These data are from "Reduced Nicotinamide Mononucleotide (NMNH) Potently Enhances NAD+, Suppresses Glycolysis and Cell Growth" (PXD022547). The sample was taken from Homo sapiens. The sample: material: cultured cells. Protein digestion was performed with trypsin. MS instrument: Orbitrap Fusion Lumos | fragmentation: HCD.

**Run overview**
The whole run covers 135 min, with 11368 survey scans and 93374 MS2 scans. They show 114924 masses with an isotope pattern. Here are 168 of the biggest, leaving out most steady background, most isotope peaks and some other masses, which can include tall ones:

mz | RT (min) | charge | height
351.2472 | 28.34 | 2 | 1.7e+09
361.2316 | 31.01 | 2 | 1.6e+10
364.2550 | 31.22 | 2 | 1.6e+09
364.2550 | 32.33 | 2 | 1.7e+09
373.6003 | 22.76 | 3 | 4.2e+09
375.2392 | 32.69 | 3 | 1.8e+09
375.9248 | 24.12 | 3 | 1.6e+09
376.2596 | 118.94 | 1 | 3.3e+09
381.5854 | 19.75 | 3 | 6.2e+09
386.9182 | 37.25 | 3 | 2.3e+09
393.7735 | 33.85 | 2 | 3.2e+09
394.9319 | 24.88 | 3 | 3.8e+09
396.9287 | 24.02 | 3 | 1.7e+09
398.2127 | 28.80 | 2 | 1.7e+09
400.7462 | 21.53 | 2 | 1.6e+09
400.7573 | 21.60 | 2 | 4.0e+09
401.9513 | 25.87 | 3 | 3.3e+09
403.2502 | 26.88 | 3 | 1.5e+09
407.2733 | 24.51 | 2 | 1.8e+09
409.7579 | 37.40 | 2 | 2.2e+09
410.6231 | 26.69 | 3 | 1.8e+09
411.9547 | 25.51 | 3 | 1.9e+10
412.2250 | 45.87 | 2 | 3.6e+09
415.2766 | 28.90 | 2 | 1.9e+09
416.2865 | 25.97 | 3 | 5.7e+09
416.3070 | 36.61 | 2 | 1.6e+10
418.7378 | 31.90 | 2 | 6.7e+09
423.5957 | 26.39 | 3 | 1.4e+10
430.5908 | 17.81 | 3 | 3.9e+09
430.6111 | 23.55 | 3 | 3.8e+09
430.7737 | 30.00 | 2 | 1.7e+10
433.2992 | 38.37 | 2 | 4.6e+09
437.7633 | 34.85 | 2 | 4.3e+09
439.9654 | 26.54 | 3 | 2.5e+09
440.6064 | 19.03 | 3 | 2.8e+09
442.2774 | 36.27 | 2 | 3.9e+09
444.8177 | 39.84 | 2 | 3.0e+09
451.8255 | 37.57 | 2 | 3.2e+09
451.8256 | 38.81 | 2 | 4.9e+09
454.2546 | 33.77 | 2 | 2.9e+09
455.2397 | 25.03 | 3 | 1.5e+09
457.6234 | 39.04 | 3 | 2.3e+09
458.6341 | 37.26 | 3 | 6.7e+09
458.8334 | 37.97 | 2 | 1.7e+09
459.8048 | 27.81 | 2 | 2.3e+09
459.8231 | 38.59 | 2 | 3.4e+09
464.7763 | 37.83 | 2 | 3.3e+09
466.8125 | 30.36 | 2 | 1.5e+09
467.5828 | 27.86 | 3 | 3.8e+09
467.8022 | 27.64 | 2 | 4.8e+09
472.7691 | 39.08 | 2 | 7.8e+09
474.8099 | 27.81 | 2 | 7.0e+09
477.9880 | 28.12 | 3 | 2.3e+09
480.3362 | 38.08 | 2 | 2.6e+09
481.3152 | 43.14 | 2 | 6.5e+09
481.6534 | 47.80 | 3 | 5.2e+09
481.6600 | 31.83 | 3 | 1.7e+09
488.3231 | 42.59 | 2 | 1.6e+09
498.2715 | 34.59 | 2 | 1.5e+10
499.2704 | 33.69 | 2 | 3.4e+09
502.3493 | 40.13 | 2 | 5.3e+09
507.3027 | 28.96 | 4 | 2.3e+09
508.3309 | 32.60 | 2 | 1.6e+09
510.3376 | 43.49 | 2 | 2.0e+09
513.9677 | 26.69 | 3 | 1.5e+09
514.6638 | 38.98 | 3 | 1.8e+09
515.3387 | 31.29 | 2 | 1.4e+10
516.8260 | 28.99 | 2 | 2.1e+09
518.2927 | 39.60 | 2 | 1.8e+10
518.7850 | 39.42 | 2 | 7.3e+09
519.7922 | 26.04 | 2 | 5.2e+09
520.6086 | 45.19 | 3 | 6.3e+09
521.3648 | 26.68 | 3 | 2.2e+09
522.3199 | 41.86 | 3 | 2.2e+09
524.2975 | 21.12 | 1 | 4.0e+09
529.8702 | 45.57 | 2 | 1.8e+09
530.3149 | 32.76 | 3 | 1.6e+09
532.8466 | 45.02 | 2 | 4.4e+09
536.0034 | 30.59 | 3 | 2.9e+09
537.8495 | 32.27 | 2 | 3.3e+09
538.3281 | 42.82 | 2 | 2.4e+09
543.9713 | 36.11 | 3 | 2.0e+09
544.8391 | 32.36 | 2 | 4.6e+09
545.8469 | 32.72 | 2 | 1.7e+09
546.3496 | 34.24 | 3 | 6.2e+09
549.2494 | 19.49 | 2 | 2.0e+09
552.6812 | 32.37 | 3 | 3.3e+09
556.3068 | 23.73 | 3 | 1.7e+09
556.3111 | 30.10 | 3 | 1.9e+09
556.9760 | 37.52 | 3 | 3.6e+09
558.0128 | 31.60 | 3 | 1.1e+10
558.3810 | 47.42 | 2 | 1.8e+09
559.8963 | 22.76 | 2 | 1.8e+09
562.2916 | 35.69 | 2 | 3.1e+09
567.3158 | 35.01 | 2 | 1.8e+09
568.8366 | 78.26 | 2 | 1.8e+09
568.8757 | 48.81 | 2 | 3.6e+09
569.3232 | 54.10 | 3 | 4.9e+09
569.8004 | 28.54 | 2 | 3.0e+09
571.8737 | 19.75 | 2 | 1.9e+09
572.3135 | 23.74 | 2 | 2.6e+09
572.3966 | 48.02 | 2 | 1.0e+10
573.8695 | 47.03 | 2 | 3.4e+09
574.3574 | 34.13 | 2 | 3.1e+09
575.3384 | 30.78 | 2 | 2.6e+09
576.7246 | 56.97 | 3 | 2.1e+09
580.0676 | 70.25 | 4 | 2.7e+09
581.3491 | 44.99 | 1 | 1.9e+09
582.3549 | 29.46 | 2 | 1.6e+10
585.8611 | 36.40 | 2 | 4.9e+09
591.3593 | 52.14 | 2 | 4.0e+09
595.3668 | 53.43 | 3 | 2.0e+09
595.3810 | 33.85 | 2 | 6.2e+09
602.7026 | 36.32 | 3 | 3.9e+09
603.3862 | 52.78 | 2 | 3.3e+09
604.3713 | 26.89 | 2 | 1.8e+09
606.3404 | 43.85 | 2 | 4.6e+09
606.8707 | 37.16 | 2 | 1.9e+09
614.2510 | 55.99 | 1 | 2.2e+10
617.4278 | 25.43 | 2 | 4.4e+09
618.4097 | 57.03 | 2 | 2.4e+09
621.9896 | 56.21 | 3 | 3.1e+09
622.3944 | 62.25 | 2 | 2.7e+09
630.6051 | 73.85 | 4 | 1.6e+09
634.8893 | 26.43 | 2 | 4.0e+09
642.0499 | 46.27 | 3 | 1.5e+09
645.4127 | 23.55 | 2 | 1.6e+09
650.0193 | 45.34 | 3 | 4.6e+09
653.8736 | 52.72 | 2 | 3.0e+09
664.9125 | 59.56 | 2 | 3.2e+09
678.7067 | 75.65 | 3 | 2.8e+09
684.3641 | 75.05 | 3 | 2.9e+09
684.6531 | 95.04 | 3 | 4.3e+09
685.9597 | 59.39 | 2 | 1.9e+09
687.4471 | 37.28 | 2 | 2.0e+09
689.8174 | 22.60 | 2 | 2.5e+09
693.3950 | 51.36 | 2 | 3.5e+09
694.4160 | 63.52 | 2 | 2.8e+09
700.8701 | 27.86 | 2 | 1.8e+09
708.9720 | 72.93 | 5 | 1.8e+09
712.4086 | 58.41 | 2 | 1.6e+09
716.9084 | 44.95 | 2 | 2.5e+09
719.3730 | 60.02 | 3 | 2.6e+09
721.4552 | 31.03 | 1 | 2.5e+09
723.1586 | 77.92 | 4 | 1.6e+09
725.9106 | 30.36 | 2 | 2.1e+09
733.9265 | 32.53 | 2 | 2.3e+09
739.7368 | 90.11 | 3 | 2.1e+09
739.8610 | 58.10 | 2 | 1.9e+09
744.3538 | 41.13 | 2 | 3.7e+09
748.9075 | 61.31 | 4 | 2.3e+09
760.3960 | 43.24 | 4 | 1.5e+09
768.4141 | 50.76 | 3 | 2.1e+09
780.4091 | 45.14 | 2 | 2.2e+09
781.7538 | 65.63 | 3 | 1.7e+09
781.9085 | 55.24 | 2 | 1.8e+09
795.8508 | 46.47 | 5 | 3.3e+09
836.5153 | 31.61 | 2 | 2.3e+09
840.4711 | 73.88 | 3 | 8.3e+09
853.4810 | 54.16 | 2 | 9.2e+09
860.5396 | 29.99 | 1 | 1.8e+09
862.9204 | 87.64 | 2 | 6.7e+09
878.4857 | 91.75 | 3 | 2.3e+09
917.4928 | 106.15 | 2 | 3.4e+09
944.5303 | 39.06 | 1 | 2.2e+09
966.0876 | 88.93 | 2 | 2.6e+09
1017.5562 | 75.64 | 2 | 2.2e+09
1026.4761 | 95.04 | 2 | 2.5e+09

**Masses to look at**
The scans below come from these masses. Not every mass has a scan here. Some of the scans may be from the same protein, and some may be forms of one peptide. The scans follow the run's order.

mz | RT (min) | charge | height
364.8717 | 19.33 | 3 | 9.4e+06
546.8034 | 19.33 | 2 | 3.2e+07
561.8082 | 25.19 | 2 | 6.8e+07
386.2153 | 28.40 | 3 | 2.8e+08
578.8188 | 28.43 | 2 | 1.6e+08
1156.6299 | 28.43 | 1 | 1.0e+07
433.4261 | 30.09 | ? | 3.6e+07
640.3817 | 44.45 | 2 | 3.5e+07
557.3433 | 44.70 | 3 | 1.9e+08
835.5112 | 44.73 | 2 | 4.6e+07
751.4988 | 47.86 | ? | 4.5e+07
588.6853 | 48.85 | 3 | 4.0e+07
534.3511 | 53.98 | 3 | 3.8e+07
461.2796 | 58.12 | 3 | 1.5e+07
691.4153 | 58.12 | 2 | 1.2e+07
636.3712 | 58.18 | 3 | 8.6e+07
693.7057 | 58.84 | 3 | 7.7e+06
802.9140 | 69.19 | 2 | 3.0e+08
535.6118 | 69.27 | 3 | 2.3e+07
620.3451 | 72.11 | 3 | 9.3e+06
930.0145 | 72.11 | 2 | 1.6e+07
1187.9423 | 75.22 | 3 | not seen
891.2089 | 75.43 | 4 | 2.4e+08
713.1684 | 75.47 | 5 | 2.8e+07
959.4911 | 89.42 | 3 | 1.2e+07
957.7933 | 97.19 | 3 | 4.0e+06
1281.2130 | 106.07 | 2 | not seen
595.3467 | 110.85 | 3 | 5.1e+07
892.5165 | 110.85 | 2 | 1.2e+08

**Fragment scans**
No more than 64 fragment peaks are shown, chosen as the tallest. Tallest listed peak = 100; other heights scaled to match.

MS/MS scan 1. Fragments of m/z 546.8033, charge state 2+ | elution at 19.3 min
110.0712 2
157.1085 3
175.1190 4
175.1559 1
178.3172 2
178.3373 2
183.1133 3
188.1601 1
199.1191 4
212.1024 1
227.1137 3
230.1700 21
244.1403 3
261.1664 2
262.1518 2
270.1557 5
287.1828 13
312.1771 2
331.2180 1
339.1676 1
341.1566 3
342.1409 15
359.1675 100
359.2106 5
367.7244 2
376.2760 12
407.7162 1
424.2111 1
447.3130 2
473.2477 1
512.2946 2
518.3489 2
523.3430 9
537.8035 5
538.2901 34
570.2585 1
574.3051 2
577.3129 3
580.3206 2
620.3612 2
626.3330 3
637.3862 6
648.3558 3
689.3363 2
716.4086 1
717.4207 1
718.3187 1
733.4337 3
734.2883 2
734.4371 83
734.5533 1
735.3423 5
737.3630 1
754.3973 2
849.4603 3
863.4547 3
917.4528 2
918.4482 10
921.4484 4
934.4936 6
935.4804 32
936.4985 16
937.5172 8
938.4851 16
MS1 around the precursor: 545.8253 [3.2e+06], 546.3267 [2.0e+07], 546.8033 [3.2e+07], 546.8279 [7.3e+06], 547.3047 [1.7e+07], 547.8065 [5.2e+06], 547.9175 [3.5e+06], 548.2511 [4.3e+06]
Plausible peptides:
  RSDPNFK[TMT6plex] | high
From: Mitochondrial import receptor subunit TOM20 homolog (TOMM20, Q15388)
Peak labels:
212.1024 → internal PN
227.1137 → b_2-NH3
230.1700 → intact tag
244.1403 → b_2
341.1566 → b_3-H2O
342.1409 → b_3-NH3
359.1675 → b_3
359.2106 → y_4-NH3²⁺
367.7244 → y_4²⁺
376.2760 → y_1
523.3430 → y_2
537.8035 → precursor-H2O²⁺
538.2901 → precursor-NH3²⁺
570.2585 → b_5
620.3612 → y_3-NH3
637.3862 → y_3
734.4371 → y_4
849.4603 → y_5
936.4985 → y_6

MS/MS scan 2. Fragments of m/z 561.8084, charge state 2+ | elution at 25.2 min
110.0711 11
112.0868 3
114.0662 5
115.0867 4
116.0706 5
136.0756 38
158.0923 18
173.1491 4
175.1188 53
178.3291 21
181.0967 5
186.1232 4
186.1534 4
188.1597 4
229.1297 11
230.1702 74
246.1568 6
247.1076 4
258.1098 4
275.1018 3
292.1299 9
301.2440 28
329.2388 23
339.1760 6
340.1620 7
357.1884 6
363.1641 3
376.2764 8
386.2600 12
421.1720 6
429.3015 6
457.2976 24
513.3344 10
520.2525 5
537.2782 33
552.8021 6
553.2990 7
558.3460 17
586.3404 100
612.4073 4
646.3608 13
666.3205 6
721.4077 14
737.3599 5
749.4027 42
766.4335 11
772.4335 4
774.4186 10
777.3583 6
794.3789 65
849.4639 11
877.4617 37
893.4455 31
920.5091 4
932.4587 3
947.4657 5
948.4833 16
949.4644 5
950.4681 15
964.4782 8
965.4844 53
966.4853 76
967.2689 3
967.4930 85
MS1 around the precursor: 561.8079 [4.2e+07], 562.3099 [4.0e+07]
Plausible peptides:
  [TMT6plex]-VGAEYQAR | high
From: REST corepressor 3 (RCOR3, Q9P2K3)
Peak labels:
112.0868 → immonium R-NH3
136.0756 → immonium Y
158.0923 → y_1-NH3
175.1188 → y_1
229.1297 → y_2-NH3
230.1702 → intact tag
246.1568 → y_2
258.1098 → internal GAE
292.1299 → internal YQ
301.2440 → a_1
329.2388 → b_1
357.1884 → y_3-NH3
363.1641 → internal YQA
386.2600 → b_2
421.1720 → internal EYQ
429.3015 → a_3
457.2976 → b_3
520.2525 → y_4-NH3
537.2782 → y_4
552.8021 → precursor-H2O²⁺
553.2990 → precursor-NH3²⁺
558.3460 → a_4
586.3404 → b_4
666.3205 → y_5
721.4077 → a_5
737.3599 → y_6
749.4027 → b_5
777.3583 → y_7-NH3
794.3789 → y_7
849.4639 → a_6
877.4617 → b_6

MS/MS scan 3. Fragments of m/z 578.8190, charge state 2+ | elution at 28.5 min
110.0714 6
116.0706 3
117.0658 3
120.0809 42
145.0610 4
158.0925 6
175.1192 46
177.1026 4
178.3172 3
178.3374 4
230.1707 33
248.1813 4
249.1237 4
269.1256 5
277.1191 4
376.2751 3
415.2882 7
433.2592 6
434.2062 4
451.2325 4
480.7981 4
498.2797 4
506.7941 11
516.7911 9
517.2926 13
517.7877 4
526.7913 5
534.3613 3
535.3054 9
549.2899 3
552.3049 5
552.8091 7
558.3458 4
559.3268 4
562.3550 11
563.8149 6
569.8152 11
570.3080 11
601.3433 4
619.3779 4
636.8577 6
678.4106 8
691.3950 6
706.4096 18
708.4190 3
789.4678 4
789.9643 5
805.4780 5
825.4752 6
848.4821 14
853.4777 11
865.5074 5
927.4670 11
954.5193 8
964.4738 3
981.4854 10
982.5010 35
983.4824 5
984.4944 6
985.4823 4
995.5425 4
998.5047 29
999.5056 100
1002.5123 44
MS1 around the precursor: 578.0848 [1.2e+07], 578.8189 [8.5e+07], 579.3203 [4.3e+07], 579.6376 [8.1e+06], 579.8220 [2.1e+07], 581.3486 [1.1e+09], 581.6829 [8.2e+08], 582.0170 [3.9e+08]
Plausible peptides:
  SGFGK[TMT6plex]FER | high
From: ATP-dependent RNA helicase DDX3X (DDX3X, O00571)
Peak labels:
117.0658 → a_2
120.0809 → immonium F
145.0610 → b_2
158.0925 → y_1-NH3
175.1192 → y_1
230.1707 → intact tag
433.2592 → y_5²⁺
434.2062 → y_3-NH3
451.2325 → y_3
498.2797 → y_6-NH3²⁺
506.7941 → y_6²⁺
526.7913 → y_7-NH3²⁺
535.3054 → y_7²⁺
562.3550 → internal FGK[TMT6plex]
569.8152 → precursor-H2O²⁺
570.3080 → precursor-NH3²⁺
619.3779 → internal GFGK[TMT6plex]
678.4106 → a_5
691.3950 → internal GK[TMT6plex]FE
706.4096 → b_5
848.4821 → y_5-NH3
853.4777 → b_6
865.5074 → y_5

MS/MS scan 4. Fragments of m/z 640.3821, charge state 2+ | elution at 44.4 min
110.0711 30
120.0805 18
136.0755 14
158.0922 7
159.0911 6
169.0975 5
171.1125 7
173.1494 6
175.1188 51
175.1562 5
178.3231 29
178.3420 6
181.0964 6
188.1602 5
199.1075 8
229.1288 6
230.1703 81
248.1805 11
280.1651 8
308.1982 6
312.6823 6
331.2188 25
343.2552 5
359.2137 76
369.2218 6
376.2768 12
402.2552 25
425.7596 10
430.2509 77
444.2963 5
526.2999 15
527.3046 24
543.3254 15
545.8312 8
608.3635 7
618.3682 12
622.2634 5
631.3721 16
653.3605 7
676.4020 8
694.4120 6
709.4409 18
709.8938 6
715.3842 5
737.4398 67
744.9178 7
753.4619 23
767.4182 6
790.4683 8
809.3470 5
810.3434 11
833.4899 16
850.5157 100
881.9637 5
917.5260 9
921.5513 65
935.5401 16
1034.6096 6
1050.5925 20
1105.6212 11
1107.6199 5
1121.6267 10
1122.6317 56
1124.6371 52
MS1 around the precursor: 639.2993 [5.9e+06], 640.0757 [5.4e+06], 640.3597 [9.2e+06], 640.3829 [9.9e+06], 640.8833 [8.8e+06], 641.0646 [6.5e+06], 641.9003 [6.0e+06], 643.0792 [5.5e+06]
Plausible peptides:
  [TMT6plex]-EAPPLPTVAR | high
From: Serine/threonine-protein phosphatase 6 regulatory subunit 2 (PPP6R2, O75170)
Peak labels:
158.0922 → y_1-NH3
169.0975 → internal AP
171.1125 → internal VA
175.1188 → y_1
181.0964 → internal PT-H2O
199.1075 → internal PT
229.1288 → y_2-NH3
230.1703 → intact tag
308.1982 → internal PPL
331.2188 → a_1
359.2137 → b_1
402.2552 → a_2
425.7596 → y_8²⁺
430.2509 → b_2
526.2999 → y_5-NH3
527.3046 → b_3
543.3254 → y_5
631.3721 → precursor-H2O²⁺
709.4409 → a_5
737.4398 → b_5
753.4619 → y_7
833.4899 → y_8-NH3
850.5157 → y_8
917.5260 → b_7-H2O
921.5513 → y_9
935.5401 → b_7
1034.6096 → b_8

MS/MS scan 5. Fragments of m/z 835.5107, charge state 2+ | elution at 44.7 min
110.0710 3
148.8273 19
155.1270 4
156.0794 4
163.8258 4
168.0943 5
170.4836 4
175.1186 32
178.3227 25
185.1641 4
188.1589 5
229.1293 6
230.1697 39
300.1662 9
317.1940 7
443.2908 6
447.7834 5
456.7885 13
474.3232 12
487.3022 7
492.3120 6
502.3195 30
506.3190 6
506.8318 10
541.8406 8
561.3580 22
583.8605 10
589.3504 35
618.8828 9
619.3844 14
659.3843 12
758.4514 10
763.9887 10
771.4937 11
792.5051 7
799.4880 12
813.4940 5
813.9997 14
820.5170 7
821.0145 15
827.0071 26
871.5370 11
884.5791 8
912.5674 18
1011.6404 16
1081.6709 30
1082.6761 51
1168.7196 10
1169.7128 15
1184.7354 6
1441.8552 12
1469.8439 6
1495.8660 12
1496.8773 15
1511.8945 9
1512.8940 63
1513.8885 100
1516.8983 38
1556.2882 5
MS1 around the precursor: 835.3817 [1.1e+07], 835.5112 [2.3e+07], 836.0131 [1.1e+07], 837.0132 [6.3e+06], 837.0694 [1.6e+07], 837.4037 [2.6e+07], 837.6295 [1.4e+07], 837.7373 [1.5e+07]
Plausible peptides:
  SGK[TMT6plex]SPILVATAVAAR | high
From: ATP-dependent RNA helicase DDX3X (DDX3X, O00571) (or a close relative)
Peak labels:
175.1186 → y_1
229.1293 → y_2-NH3
230.1697 → intact tag
300.1662 → y_3-NH3
317.1940 → y_3
447.7834 → b_7-H2O²⁺
456.7885 → b_7²⁺
474.3232 → a_3
487.3022 → y_5
502.3195 → b_3
506.3190 → b_8²⁺
541.8406 → b_9²⁺
561.3580 → a_4
589.3504 → b_4
618.8828 → b_11-H2O²⁺
659.3843 → y_7
758.4514 → y_8
771.4937 → a_6
799.4880 → b_6
827.0071 → precursor-NH3²⁺
871.5370 → y_9
884.5791 → a_7
912.5674 → b_7
1011.6404 → b_8
1081.6709 → y_11
1082.6761 → b_9

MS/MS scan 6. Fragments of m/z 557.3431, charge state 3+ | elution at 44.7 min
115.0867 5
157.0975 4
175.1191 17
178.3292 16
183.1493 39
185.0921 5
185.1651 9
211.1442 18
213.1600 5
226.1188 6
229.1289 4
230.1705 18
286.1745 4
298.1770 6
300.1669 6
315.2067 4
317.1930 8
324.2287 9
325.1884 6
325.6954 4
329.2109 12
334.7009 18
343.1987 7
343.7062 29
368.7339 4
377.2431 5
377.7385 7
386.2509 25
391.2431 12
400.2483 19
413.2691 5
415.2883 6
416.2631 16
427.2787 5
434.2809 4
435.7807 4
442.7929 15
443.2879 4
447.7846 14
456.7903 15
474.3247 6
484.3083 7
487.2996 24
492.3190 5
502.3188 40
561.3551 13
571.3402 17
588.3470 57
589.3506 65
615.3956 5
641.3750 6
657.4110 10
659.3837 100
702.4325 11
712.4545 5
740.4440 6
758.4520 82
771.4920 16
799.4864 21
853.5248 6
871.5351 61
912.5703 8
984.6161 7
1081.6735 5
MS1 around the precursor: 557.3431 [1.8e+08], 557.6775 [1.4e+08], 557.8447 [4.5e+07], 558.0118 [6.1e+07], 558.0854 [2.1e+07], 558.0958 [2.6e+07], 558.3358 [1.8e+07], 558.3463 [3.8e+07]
The same neutral mass as scan 5, in a different charge state and at about the same time. Recurring here: scan 5's b_7²⁺, y_1, y_3, y_5, y_7, y_8, y_9 and y_11.
Plausible peptides:
  SGK[TMT6plex]SPILVATAVAAR | high
From: ATP-dependent RNA helicase DDX3X (DDX3X, O00571) (or a close relative)
Peak labels:
157.0975 → internal SP-CO
175.1191 → y_1
183.1493 → internal PI-CO
185.0921 → internal SP
185.1651 → internal LV-CO
211.1442 → internal PI
213.1600 → internal LV
229.1289 → y_2-NH3
230.1705 → intact tag
286.1745 → b_4-H2O²⁺
298.1770 → internal SPI
300.1669 → y_3-NH3
317.1930 → y_3
324.2287 → internal PIL
334.7009 → b_5-H2O²⁺
343.1987 → internal VATA
343.7062 → b_5²⁺
391.2431 → b_6-H2O²⁺
400.2483 → b_6²⁺
415.2883 → internal GK[TMT6plex]
416.2631 → y_4
447.7846 → b_7-H2O²⁺
456.7903 → b_7²⁺
474.3247 → a_3
484.3083 → b_3-H2O
487.2996 → y_5
502.3188 → b_3
561.3551 → a_4
571.3402 → b_4-H2O
588.3470 → y_6
589.3506 → b_4
641.3750 → y_7-H2O
659.3837 → y_7
740.4440 → y_8-H2O
758.4520 → y_8
771.4920 → a_6
799.4864 → b_6
853.5248 → y_9-H2O
871.5351 → y_9
912.5703 → b_7
984.6161 → y_10
1081.6735 → y_11

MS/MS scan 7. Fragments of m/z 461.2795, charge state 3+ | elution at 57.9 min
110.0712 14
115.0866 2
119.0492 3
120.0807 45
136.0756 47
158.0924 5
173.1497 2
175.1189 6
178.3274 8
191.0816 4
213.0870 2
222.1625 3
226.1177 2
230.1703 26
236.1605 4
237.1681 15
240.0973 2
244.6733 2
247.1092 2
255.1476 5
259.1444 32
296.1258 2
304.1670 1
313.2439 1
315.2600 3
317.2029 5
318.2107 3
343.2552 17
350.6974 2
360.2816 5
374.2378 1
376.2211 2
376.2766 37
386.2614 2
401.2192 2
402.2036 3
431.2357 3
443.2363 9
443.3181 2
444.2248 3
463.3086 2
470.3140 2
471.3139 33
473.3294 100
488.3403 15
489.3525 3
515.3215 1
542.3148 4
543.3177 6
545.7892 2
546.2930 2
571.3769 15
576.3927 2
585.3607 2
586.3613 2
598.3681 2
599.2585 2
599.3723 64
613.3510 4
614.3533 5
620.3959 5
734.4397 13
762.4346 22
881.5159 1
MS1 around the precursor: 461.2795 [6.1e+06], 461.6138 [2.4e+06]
Plausible peptides:
  [TMT6plex]-LQQYFPK[TMT6plex] | high
From: Ubiquitin carboxyl-terminal hydrolase 48 (USP48, Q86UV5)
Peak labels:
120.0807 → immonium F
136.0756 → immonium Y
230.1703 → intact tag
237.1681 → y_2²⁺
315.2600 → a_1
343.2552 → b_1
376.2766 → y_1
443.3181 → a_2
471.3139 → b_2
473.3294 → y_2
571.3769 → a_3
599.3723 → b_3
620.3959 → y_3
734.4397 → a_4
762.4346 → b_4

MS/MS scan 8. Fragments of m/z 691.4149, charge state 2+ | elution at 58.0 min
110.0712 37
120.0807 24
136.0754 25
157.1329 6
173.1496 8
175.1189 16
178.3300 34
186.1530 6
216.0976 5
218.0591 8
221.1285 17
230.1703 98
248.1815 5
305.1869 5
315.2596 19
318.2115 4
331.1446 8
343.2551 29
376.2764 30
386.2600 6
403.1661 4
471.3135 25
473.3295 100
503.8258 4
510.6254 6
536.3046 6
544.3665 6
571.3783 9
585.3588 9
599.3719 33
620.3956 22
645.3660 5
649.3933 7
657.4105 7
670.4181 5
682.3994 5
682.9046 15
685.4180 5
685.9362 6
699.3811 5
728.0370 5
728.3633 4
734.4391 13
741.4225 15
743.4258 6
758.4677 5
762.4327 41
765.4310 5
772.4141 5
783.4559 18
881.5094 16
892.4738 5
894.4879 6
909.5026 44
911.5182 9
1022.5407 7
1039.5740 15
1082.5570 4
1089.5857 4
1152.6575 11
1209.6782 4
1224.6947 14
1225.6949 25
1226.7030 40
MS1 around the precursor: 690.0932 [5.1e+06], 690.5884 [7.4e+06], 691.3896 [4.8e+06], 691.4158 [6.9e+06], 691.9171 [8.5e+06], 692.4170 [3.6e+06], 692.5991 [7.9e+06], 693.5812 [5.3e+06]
The same neutral mass as scan 7, in a different charge state and at about the same time. Recurring here: scan 7's b_1, b_2, b_3, b_4, y_1, y_2 and y_3.
Plausible peptides:
  [TMT6plex]-LQQYFPK[TMT6plex] | high
From: Ubiquitin carboxyl-terminal hydrolase 48 (USP48, Q86UV5)
Peak labels:
120.0807 → immonium F
136.0754 → immonium Y
230.1703 → intact tag
315.2596 → a_1
343.2551 → b_1
376.2764 → y_1
471.3135 → b_2
473.3295 → y_2
571.3783 → a_3
599.3719 → b_3
620.3956 → y_3
682.9046 → precursor-NH3²⁺
734.4391 → a_4
762.4327 → b_4
783.4559 → y_4
881.5094 → a_5
892.4738 → b_5-NH3
894.4879 → y_5-NH3
909.5026 → b_5
911.5182 → y_5
1022.5407 → y_6-NH3
1039.5740 → y_6

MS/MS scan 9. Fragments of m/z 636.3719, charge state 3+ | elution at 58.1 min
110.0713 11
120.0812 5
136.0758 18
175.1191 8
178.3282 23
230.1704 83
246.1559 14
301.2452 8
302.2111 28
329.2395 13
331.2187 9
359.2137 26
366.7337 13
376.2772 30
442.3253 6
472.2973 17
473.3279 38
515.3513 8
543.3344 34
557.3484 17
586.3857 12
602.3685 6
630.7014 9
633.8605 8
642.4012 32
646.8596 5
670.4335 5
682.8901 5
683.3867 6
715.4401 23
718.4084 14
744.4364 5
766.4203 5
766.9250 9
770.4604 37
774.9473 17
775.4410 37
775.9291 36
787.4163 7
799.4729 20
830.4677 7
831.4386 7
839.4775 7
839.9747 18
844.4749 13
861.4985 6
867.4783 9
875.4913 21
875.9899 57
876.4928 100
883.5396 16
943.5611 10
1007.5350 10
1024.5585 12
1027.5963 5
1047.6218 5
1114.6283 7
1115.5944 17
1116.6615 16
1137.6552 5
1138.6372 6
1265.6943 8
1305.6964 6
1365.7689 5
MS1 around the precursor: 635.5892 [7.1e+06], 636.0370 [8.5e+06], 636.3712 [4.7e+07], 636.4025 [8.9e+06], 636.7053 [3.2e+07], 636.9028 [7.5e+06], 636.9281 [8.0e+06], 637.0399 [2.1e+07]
Plausible peptides:
  [TMT6plex]-ELAVQIYEEARK[TMT6plex] | high
From: ATP-dependent RNA helicase DDX3X (DDX3X, O00571) (or a close relative)
Peak labels:
136.0758 → immonium Y
230.1704 → intact tag
302.2111 → y_3²⁺
331.2187 → a_1
359.2137 → b_1
366.7337 → y_4²⁺
376.2772 → y_1
472.2973 → b_2
515.3513 → y_2-NH3
543.3344 → b_3
586.3857 → y_3-NH3
630.7014 → precursor-NH3³⁺
642.4012 → b_4
682.8901 → y_9²⁺
683.3867 → y_9²⁺+i
718.4084 → y_10²⁺
766.4203 → b_11²⁺
766.9250 → b_11²⁺+i
770.4604 → b_5
774.9473 → y_11²⁺
844.4749 → y_5-NH3
861.4985 → y_5
883.5396 → b_6
1007.5350 → y_6-NH3
1024.5585 → y_6
1137.6552 → y_7
1265.6943 → y_8

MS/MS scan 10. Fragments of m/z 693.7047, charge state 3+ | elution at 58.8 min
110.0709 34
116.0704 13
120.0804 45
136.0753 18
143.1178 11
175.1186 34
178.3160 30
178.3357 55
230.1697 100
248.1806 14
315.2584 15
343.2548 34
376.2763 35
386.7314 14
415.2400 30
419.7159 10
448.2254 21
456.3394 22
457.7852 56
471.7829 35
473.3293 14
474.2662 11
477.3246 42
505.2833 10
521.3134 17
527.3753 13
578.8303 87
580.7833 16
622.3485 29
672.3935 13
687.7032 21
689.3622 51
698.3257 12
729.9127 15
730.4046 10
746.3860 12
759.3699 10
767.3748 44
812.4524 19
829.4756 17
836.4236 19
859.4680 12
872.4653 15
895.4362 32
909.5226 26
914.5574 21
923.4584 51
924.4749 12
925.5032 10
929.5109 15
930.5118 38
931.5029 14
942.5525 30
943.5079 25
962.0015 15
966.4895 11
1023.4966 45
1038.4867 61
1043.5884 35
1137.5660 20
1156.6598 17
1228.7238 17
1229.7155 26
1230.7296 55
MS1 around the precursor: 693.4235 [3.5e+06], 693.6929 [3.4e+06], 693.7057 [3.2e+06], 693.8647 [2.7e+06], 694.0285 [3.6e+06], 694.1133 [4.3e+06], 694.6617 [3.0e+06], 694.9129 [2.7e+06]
Plausible peptides:
  [TMT6plex]-RVGTEGLVDSFSQGLER | high
From: Serine/threonine-protein phosphatase 6 regulatory subunit 2 (PPP6R2, O75170)
Peak labels:
120.0804 → immonium F
175.1186 → y_1
230.1697 → intact tag
386.7314 → b_5²⁺
415.2400 → b_6²⁺
471.7829 → b_7²⁺
474.2662 → y_4
521.3134 → b_8²⁺
578.8303 → b_9²⁺
622.3485 → b_10²⁺
687.7032 → precursor-H2O³⁺
689.3622 → y_6
730.4046 → b_12-H2O²⁺
812.4524 → b_6-NH3
829.4756 → b_6
836.4236 → y_7
914.5574 → a_7
923.4584 → y_8
942.5525 → b_7
1038.4867 → y_9
1137.5660 → y_10
1156.6598 → b_9

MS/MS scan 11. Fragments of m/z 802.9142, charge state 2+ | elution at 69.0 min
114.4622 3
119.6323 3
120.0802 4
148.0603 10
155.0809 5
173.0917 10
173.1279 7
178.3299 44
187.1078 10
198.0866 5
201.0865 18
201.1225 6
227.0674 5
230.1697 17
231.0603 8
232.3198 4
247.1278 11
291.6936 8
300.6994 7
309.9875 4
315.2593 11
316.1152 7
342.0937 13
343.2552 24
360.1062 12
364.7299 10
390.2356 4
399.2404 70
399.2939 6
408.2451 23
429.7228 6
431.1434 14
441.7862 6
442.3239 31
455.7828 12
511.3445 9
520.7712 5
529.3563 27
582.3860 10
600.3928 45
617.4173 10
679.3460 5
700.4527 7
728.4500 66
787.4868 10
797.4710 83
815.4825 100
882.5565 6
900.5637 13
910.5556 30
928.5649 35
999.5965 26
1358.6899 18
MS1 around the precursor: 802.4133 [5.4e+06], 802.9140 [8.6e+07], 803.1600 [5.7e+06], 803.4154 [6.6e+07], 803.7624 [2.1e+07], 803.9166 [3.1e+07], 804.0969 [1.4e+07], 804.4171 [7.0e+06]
Plausible peptides:
  [TMT6plex]-IVSAQSLAEDDVE | high
From: Mitochondrial import receptor subunit TOM20 homolog (TOMM20, Q15388)
Peak labels:
148.0603 → y_1
173.0917 → internal AE-CO
173.1279 → internal SL-CO
187.1078 → internal VS
201.0865 → internal AE
201.1225 → internal SL
230.1697 → intact tag
231.0603 → internal DD
247.1278 → y_2
315.2593 → a_1
316.1152 → internal AED
342.0937 → internal EDD-H2O
343.2552 → b_1
360.1062 → internal EDD
431.1434 → internal AEDD
442.3239 → b_2
511.3445 → b_3-H2O
529.3563 → b_3
582.3860 → b_4-H2O
600.3928 → b_4
700.4527 → a_5
728.4500 → b_5
787.4868 → a_6
797.4710 → b_6-H2O
815.4825 → b_6
910.5556 → b_7-H2O
928.5649 → b_7
999.5965 → b_8
1358.6899 → b_11

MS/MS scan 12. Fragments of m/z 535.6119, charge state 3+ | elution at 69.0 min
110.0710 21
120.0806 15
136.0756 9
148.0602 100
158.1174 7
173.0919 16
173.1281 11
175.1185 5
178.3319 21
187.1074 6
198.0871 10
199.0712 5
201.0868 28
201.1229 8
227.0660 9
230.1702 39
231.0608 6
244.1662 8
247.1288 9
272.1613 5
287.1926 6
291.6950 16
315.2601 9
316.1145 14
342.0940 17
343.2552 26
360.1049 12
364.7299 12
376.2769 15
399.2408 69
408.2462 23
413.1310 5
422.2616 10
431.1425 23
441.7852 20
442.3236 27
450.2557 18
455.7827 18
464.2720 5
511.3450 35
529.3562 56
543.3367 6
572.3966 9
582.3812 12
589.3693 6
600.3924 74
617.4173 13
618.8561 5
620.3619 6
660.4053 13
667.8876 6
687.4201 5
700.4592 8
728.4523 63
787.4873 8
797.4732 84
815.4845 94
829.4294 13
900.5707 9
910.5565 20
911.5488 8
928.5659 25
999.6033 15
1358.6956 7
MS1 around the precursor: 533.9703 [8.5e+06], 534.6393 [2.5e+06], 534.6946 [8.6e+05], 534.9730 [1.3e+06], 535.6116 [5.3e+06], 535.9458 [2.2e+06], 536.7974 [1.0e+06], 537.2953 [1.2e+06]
Same neutral mass as scan 11, in a different charge state and at about the same time. Shared peaks include scan 11's b_4, b_5, b_6, b_7, b_8, b_11, y_1 and y_2.
Plausible peptides:
  [TMT6plex]-IVSAQSLAEDDVE | high
From: Mitochondrial import receptor subunit TOM20 homolog (TOMM20, Q15388)
Peak labels:
148.0602 → y_1
173.0919 → internal AE-CO
173.1281 → internal SL-CO
187.1074 → internal VS
201.0868 → internal AE
201.1229 → internal SL
230.1702 → intact tag
231.0608 → internal DD
247.1288 → y_2
272.1613 → internal SLA
315.2601 → a_1
316.1145 → internal AED
342.0940 → internal EDD-H2O
343.2552 → b_1
360.1049 → internal EDD
431.1425 → internal AEDD
442.3236 → b_2
511.3450 → b_3-H2O
529.3562 → b_3
572.3966 → a_4
582.3812 → b_4-H2O
600.3924 → b_4
700.4592 → a_5
728.4523 → b_5
787.4873 → a_6
797.4732 → b_6-H2O
815.4845 → b_6
900.5707 → a_7
910.5565 → b_7-H2O
911.5488 → b_7-NH3
928.5659 → b_7
999.6033 → b_8
1358.6956 → b_11

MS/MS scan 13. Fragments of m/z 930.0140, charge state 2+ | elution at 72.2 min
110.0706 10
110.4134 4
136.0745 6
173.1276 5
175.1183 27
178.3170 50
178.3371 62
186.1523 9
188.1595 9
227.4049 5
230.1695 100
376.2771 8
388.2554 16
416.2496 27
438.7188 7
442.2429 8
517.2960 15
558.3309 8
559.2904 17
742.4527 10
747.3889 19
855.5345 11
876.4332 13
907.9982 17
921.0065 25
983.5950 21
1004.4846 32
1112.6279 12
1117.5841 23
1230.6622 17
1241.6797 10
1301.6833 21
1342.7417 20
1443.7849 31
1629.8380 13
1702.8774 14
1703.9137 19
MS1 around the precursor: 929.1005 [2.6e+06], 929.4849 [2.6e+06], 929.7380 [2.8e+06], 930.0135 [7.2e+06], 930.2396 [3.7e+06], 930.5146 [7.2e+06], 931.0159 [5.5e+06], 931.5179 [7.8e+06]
Plausible peptides:
  [TMT6plex]-WTTEEQLLAVQGVR | high
From: REST corepressor 3 (RCOR3, Q9P2K3)
Peak labels:
175.1183 → y_1
230.1695 → intact tag
388.2554 → a_1
416.2496 → b_1
442.2429 → y_4-NH3
517.2960 → b_2
558.3309 → y_5
742.4527 → y_7
747.3889 → b_4
855.5345 → y_8
876.4332 → b_5
921.0065 → precursor-H2O²⁺
983.5950 → y_9
1004.4846 → b_6
1112.6279 → y_10
1117.5841 → b_7
1230.6622 → b_8
1241.6797 → y_11
1301.6833 → b_9
1342.7417 → y_12
1443.7849 → y_13

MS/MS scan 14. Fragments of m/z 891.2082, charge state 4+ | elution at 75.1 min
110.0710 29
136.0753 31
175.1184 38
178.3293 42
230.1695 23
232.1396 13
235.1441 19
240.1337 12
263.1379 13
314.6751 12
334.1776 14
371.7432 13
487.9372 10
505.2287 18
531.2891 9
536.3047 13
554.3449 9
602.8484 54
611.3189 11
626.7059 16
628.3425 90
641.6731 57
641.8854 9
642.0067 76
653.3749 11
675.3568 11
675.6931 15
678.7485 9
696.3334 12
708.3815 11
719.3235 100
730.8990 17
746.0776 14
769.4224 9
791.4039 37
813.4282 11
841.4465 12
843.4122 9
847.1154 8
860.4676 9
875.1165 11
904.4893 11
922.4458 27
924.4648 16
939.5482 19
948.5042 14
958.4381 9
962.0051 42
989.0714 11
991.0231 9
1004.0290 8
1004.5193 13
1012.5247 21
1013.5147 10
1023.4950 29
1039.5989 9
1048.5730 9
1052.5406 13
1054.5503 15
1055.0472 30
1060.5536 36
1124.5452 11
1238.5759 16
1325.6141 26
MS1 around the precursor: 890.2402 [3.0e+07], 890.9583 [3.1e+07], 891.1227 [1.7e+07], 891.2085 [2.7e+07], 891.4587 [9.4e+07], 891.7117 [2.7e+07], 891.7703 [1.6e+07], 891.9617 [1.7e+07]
Plausible peptides:
  [TMT6plex]-C[Carbamidomethyl]DVDIRK[TMT6plex]DLYANTVLSGGSTM[Oxidation]YPGIADR | fairly high
From: Beta-actin-like protein 2 (ACTBL2, Q562R1)
Peak labels:
136.0753 → immonium Y
175.1184 → y_1
230.1695 → intact tag
314.6751 → y_6²⁺
505.2287 → b_2
531.2891 → y_5
611.3189 → y_6-NH3
628.3425 → y_6
719.3235 → b_4
730.8990 → b_8²⁺
791.4039 → y_7
860.4676 → b_10-NH3²⁺
904.4893 → b_11²⁺
948.5042 → y_24³⁺

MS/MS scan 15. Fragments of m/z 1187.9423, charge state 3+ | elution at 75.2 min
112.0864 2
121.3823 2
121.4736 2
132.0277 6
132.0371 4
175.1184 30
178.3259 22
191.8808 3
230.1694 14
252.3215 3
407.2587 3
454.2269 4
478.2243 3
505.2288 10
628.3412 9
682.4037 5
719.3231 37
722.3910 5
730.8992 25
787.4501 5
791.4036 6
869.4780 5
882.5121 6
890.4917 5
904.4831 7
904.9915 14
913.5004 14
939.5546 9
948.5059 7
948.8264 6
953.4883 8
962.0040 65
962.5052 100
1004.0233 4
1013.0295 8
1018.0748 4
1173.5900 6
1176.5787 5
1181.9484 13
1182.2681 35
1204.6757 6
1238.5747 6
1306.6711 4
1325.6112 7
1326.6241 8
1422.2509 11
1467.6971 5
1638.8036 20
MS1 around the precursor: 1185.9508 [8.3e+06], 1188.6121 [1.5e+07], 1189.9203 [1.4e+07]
The same neutral mass as scan 14, in a different charge state and at about the same time. The peaks in common include scan 14's b_2, b_4, b_8²⁺, y_1, y_6 and y_7.
Plausible peptides:
  [TMT6plex]-C[Carbamidomethyl]DVDIRK[TMT6plex]DLYANTVLSGGSTM[Oxidation]YPGIADR | fairly high
From: Beta-actin-like protein 2 (ACTBL2, Q562R1)
Peak labels:
112.0864 → immonium R-NH3
175.1184 → y_1
230.1694 → intact tag
454.2269 → internal PGIAD
505.2288 → b_2
628.3412 → y_6
719.3231 → b_4
722.3910 → b_8-NH3²⁺
730.8992 → b_8²⁺
791.4036 → y_7
1182.2681 → precursor-NH3³⁺
1422.2509 → y_24²⁺

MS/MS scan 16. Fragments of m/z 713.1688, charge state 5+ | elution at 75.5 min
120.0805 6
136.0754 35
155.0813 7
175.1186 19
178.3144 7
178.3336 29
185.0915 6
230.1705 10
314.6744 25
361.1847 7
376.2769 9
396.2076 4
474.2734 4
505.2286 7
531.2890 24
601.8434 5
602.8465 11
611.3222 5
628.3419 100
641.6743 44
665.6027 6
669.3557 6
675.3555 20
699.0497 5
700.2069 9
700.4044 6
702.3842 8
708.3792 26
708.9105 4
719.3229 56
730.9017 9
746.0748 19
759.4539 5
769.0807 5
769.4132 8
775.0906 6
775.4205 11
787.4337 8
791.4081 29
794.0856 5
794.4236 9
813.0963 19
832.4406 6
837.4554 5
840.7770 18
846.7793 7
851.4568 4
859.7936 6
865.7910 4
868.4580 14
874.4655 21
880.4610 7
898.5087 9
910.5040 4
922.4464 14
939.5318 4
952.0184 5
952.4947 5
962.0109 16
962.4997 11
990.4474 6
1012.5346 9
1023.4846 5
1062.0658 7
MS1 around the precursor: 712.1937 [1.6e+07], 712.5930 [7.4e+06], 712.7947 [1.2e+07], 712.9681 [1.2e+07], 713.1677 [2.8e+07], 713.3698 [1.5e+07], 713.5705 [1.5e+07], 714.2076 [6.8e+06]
Same neutral mass as scan 15, at another charge and at about the same time. Recurring here: that scan's b_2, b_4, b_8²⁺, y_1, y_6 and y_7.
Plausible peptides:
  [TMT6plex]-C[Carbamidomethyl]DVDIRK[TMT6plex]DLYANTVLSGGSTM[Oxidation]YPGIADR | fairly high
From: Beta-actin-like protein 2 (ACTBL2, Q562R1)
Peak labels:
136.0754 → immonium Y
155.0813 → internal PG
175.1186 → y_1
230.1705 → intact tag
314.6744 → y_6²⁺
361.1847 → y_3
396.2076 → y_7²⁺
474.2734 → y_4
505.2286 → b_2
531.2890 → y_5
611.3222 → y_6-NH3
628.3419 → y_6
719.3229 → b_4
730.9017 → b_8²⁺
787.4337 → b_9²⁺
791.4081 → y_7

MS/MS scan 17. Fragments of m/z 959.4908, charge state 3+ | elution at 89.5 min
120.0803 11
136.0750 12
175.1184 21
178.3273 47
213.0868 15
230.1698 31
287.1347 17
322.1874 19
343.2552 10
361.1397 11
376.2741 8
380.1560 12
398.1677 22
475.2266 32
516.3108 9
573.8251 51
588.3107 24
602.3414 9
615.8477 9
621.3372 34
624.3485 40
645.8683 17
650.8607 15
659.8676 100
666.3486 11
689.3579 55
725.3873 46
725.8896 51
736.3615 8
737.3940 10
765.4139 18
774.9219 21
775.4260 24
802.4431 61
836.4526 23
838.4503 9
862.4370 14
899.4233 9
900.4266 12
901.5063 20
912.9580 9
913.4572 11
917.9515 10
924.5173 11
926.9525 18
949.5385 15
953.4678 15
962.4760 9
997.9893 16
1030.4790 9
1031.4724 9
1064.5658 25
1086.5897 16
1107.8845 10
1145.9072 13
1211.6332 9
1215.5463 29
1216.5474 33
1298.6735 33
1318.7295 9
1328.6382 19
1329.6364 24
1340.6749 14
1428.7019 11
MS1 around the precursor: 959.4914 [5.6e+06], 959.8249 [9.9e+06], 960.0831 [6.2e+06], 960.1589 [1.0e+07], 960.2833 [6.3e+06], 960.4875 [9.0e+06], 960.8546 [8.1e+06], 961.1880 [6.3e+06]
Plausible peptides:
  [TMT6plex]-AAASSSPERSYELPDGQVITIGNER | fairly high
From: Beta-actin-like protein 2 (ACTBL2, Q562R1)
Peak labels:
136.0750 → immonium Y
175.1184 → y_1
230.1698 → intact tag
287.1347 → y_2-NH3
398.1677 → internal PDGQ
475.2266 → y_4
588.3107 → y_5
689.3579 → y_6
802.4431 → y_7
901.5063 → y_8
1298.6735 → y_12

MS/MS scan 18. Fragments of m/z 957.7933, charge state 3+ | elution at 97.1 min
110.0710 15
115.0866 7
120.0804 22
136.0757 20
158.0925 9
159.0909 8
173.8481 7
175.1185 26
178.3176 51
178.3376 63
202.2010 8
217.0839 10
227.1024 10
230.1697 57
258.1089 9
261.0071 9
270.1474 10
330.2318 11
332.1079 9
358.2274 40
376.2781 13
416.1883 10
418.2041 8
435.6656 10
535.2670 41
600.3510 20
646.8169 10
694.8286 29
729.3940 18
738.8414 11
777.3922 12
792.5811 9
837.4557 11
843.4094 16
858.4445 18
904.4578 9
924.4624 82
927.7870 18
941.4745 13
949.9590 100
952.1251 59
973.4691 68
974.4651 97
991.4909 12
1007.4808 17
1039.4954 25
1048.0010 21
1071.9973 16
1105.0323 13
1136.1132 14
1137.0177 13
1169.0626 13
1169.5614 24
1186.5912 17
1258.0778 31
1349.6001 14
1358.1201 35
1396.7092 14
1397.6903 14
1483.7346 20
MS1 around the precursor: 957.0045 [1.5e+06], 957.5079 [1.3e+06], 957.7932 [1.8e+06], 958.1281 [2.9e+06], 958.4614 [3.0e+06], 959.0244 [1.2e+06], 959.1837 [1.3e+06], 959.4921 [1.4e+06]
Plausible peptides:
  [TMT6plex]-QLEEEDGSRDSPLFDFIESC[Carbamidomethyl]LR | high
From: Coatomer subunit gamma-1 (COPG1, Q9Y678)
Peak labels:
120.0804 → immonium F
158.0925 → y_1-NH3
175.1185 → y_1
217.0839 → internal ES
230.1697 → intact tag
330.2318 → a_1
358.2274 → b_1
416.1883 → internal DGSR
535.2670 → y_4
600.3510 → b_3
694.8286 → b_10²⁺
729.3940 → b_4
777.3922 → y_6
843.4094 → b_13²⁺
858.4445 → b_5
924.4624 → y_7
949.9590 → y_16²⁺
952.1251 → precursor-NH3³⁺
973.4691 → b_6
974.4651 → b_15²⁺
1007.4808 → y_17²⁺
1039.4954 → y_8
1048.0010 → b_16²⁺
1071.9973 → y_18²⁺
1169.0626 → b_18²⁺
1169.5614 → b_18²⁺+i
1396.7092 → y_11
1483.7346 → y_12

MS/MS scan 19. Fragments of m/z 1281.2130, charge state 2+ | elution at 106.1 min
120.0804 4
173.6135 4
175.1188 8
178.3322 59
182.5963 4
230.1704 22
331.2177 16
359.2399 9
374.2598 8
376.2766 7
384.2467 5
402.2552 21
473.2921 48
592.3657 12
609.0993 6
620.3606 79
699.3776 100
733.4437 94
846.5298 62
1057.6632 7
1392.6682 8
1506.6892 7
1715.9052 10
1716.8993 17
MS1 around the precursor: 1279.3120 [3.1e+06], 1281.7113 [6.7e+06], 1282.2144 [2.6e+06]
Plausible peptides:
  [TMT6plex]-TAAFLLPILSQIYSDGPGEALR | fairly high
From: ATP-dependent RNA helicase DDX3X (DDX3X, O00571)
Peak labels:
120.0804 → immonium F
175.1188 → y_1
230.1704 → intact tag
331.2177 → b_1
359.2399 → y_3
374.2598 → a_2
384.2467 → b_2-H2O
402.2552 → b_2
473.2921 → b_3
592.3657 → a_4
620.3606 → b_4
699.3776 → y_7
733.4437 → b_5
846.5298 → b_6
1392.6682 → y_13
1715.9052 → y_16
1716.8993 → y_16+i

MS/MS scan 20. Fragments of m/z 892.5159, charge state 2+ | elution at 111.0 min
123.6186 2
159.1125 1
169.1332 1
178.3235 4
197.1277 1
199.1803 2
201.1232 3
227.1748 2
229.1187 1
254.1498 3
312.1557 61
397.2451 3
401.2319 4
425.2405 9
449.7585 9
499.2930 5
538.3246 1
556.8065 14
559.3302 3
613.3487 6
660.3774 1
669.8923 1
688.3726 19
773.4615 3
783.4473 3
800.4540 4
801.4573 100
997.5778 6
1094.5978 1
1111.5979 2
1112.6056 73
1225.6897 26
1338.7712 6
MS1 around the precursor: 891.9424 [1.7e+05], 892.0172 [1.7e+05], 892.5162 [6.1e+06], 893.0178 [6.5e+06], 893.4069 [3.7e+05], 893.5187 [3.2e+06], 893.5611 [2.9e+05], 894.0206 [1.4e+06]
Plausible peptides:
  [TMT6plex]-SLEELPVDIILASVG | high
From: Coatomer subunit gamma-1 (COPG1, Q9Y678)
Peak labels:
169.1332 → internal PV-CO
197.1277 → internal PV
199.1803 → internal II-CO
201.1232 → internal DI-CO
227.1748 → internal II
229.1187 → internal DI
312.1557 → internal PVD
425.2405 → internal LPVD
538.3246 → internal PVDII
559.3302 → b_3
660.3774 → a_4
688.3726 → b_4
773.4615 → a_5
783.4473 → b_5-H2O
801.4573 → b_5
997.5778 → b_7
1094.5978 → b_8-H2O
1112.6056 → b_8
1225.6897 → b_9
1338.7712 → b_10

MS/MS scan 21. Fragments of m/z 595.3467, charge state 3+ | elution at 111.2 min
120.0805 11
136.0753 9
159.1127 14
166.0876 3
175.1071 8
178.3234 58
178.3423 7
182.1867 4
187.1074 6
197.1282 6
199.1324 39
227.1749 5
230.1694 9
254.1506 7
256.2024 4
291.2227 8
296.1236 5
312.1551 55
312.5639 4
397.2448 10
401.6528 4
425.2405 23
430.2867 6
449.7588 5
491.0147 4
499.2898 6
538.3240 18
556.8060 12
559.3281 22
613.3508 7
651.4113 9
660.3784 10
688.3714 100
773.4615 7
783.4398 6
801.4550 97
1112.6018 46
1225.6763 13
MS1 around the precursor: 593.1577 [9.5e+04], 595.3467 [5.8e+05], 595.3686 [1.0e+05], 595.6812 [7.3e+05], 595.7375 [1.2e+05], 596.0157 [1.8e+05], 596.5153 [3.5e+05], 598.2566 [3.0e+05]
Same neutral mass as scan 20, in a different charge state and at about the same time. The peaks in common include scan 20's b_3, b_4, b_5, b_8 and b_9.
Plausible peptides:
  [TMT6plex]-SLEELPVDIILASVG | high
From: Coatomer subunit gamma-1 (COPG1, Q9Y678)
Peak labels:
159.1127 → internal SV-CO
175.1071 → y_2
187.1074 → internal SV
197.1282 → internal PV
227.1749 → internal II
230.1694 → intact tag
312.1551 → internal PVD
425.2405 → internal LPVD
430.2867 → b_2
538.3240 → internal PVDII
559.3281 → b_3
651.4113 → internal PVDIIL
660.3784 → a_4
688.3714 → b_4
773.4615 → a_5
783.4398 → b_5-H2O
801.4550 → b_5
1112.6018 → b_8
1225.6763 → b_9

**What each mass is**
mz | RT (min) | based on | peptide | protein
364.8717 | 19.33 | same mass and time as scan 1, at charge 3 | RSDPNFK[TMT6plex] | TOMM20
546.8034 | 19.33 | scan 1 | RSDPNFK[TMT6plex] | TOMM20
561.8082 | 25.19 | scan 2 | [TMT6plex]-VGAEYQAR | RCOR3
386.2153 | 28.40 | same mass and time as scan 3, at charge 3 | SGFGK[TMT6plex]FER | DDX3X
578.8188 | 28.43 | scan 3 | SGFGK[TMT6plex]FER | DDX3X
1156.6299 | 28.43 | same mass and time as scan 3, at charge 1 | SGFGK[TMT6plex]FER | DDX3X
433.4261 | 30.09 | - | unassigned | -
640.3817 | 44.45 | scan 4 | [TMT6plex]-EAPPLPTVAR | PPP6R2
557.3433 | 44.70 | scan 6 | SGK[TMT6plex]SPILVATAVAAR | DDX3X (or a close relative)
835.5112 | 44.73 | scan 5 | SGK[TMT6plex]SPILVATAVAAR | DDX3X (or a close relative)
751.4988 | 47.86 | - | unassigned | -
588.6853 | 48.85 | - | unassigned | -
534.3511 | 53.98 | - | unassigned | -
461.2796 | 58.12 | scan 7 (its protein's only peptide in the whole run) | [TMT6plex]-LQQYFPK[TMT6plex] | USP48 (rests on one peptide)
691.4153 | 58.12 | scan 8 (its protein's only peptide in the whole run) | [TMT6plex]-LQQYFPK[TMT6plex] | USP48 (rests on one peptide)
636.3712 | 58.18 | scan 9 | [TMT6plex]-ELAVQIYEEARK[TMT6plex] | DDX3X (or a close relative)
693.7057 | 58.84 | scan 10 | [TMT6plex]-RVGTEGLVDSFSQGLER | PPP6R2
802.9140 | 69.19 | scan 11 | [TMT6plex]-IVSAQSLAEDDVE | TOMM20
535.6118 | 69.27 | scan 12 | [TMT6plex]-IVSAQSLAEDDVE | TOMM20
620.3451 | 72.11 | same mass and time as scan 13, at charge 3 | [TMT6plex]-WTTEEQLLAVQGVR | RCOR3
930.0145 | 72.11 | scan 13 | [TMT6plex]-WTTEEQLLAVQGVR | RCOR3
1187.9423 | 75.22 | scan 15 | [TMT6plex]-C[Carbamidomethyl]DVDIRK[TMT6plex]DLYANTVLSGGSTM[Oxidation]YPGIADR | ACTBL2
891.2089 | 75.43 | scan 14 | [TMT6plex]-C[Carbamidomethyl]DVDIRK[TMT6plex]DLYANTVLSGGSTM[Oxidation]YPGIADR | ACTBL2
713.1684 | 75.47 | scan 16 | [TMT6plex]-C[Carbamidomethyl]DVDIRK[TMT6plex]DLYANTVLSGGSTM[Oxidation]YPGIADR | ACTBL2
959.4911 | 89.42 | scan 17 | [TMT6plex]-AAASSSPERSYELPDGQVITIGNER | ACTBL2
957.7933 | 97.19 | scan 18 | [TMT6plex]-QLEEEDGSRDSPLFDFIESC[Carbamidomethyl]LR | COPG1
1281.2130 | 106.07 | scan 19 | [TMT6plex]-TAAFLLPILSQIYSDGPGEALR | DDX3X
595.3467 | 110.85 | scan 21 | [TMT6plex]-SLEELPVDIILASVG | COPG1
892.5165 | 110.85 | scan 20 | [TMT6plex]-SLEELPVDIILASVG | COPG1

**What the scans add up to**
- Scans 1, 11 and 12: 2 peptides of Mitochondrial import receptor subunit TOM20 homolog (TOMM20, Q15388). These scans cover residues 29-35 and 133-145 of its 145 residues.
- Scans 2 and 13: 2 peptides of REST corepressor 3 (RCOR3, Q9P2K3). These scans cover residues 3-10 and 290-303 of its 495 residues.
- Scans 3, 5, 6, 9 and 19: 4 peptides of ATP-dependent RNA helicase DDX3X (DDX3X, O00571). These scans cover residues 114-121, 231-252, 277-288 and 489-503 of its 662 residues. 2 of the peptides could also come from a close relative.
- Scans 4 and 10: 2 peptides of Serine/threonine-protein phosphatase 6 regulatory subunit 2 (PPP6R2, O75170). These scans cover residues 280-296 and 851-860 of its 966 residues.
- Scans 14, 15, 16 and 17: 2 peptides of Beta-actin-like protein 2 (ACTBL2, Q562R1). These scans cover residues 231-255 and 286-313 of its 376 residues.
- Scans 18, 20 and 21: 2 peptides of Coatomer subunit gamma-1 (COPG1, Q9Y678). These scans cover residues 239-260 and 860-874 of its 874 residues.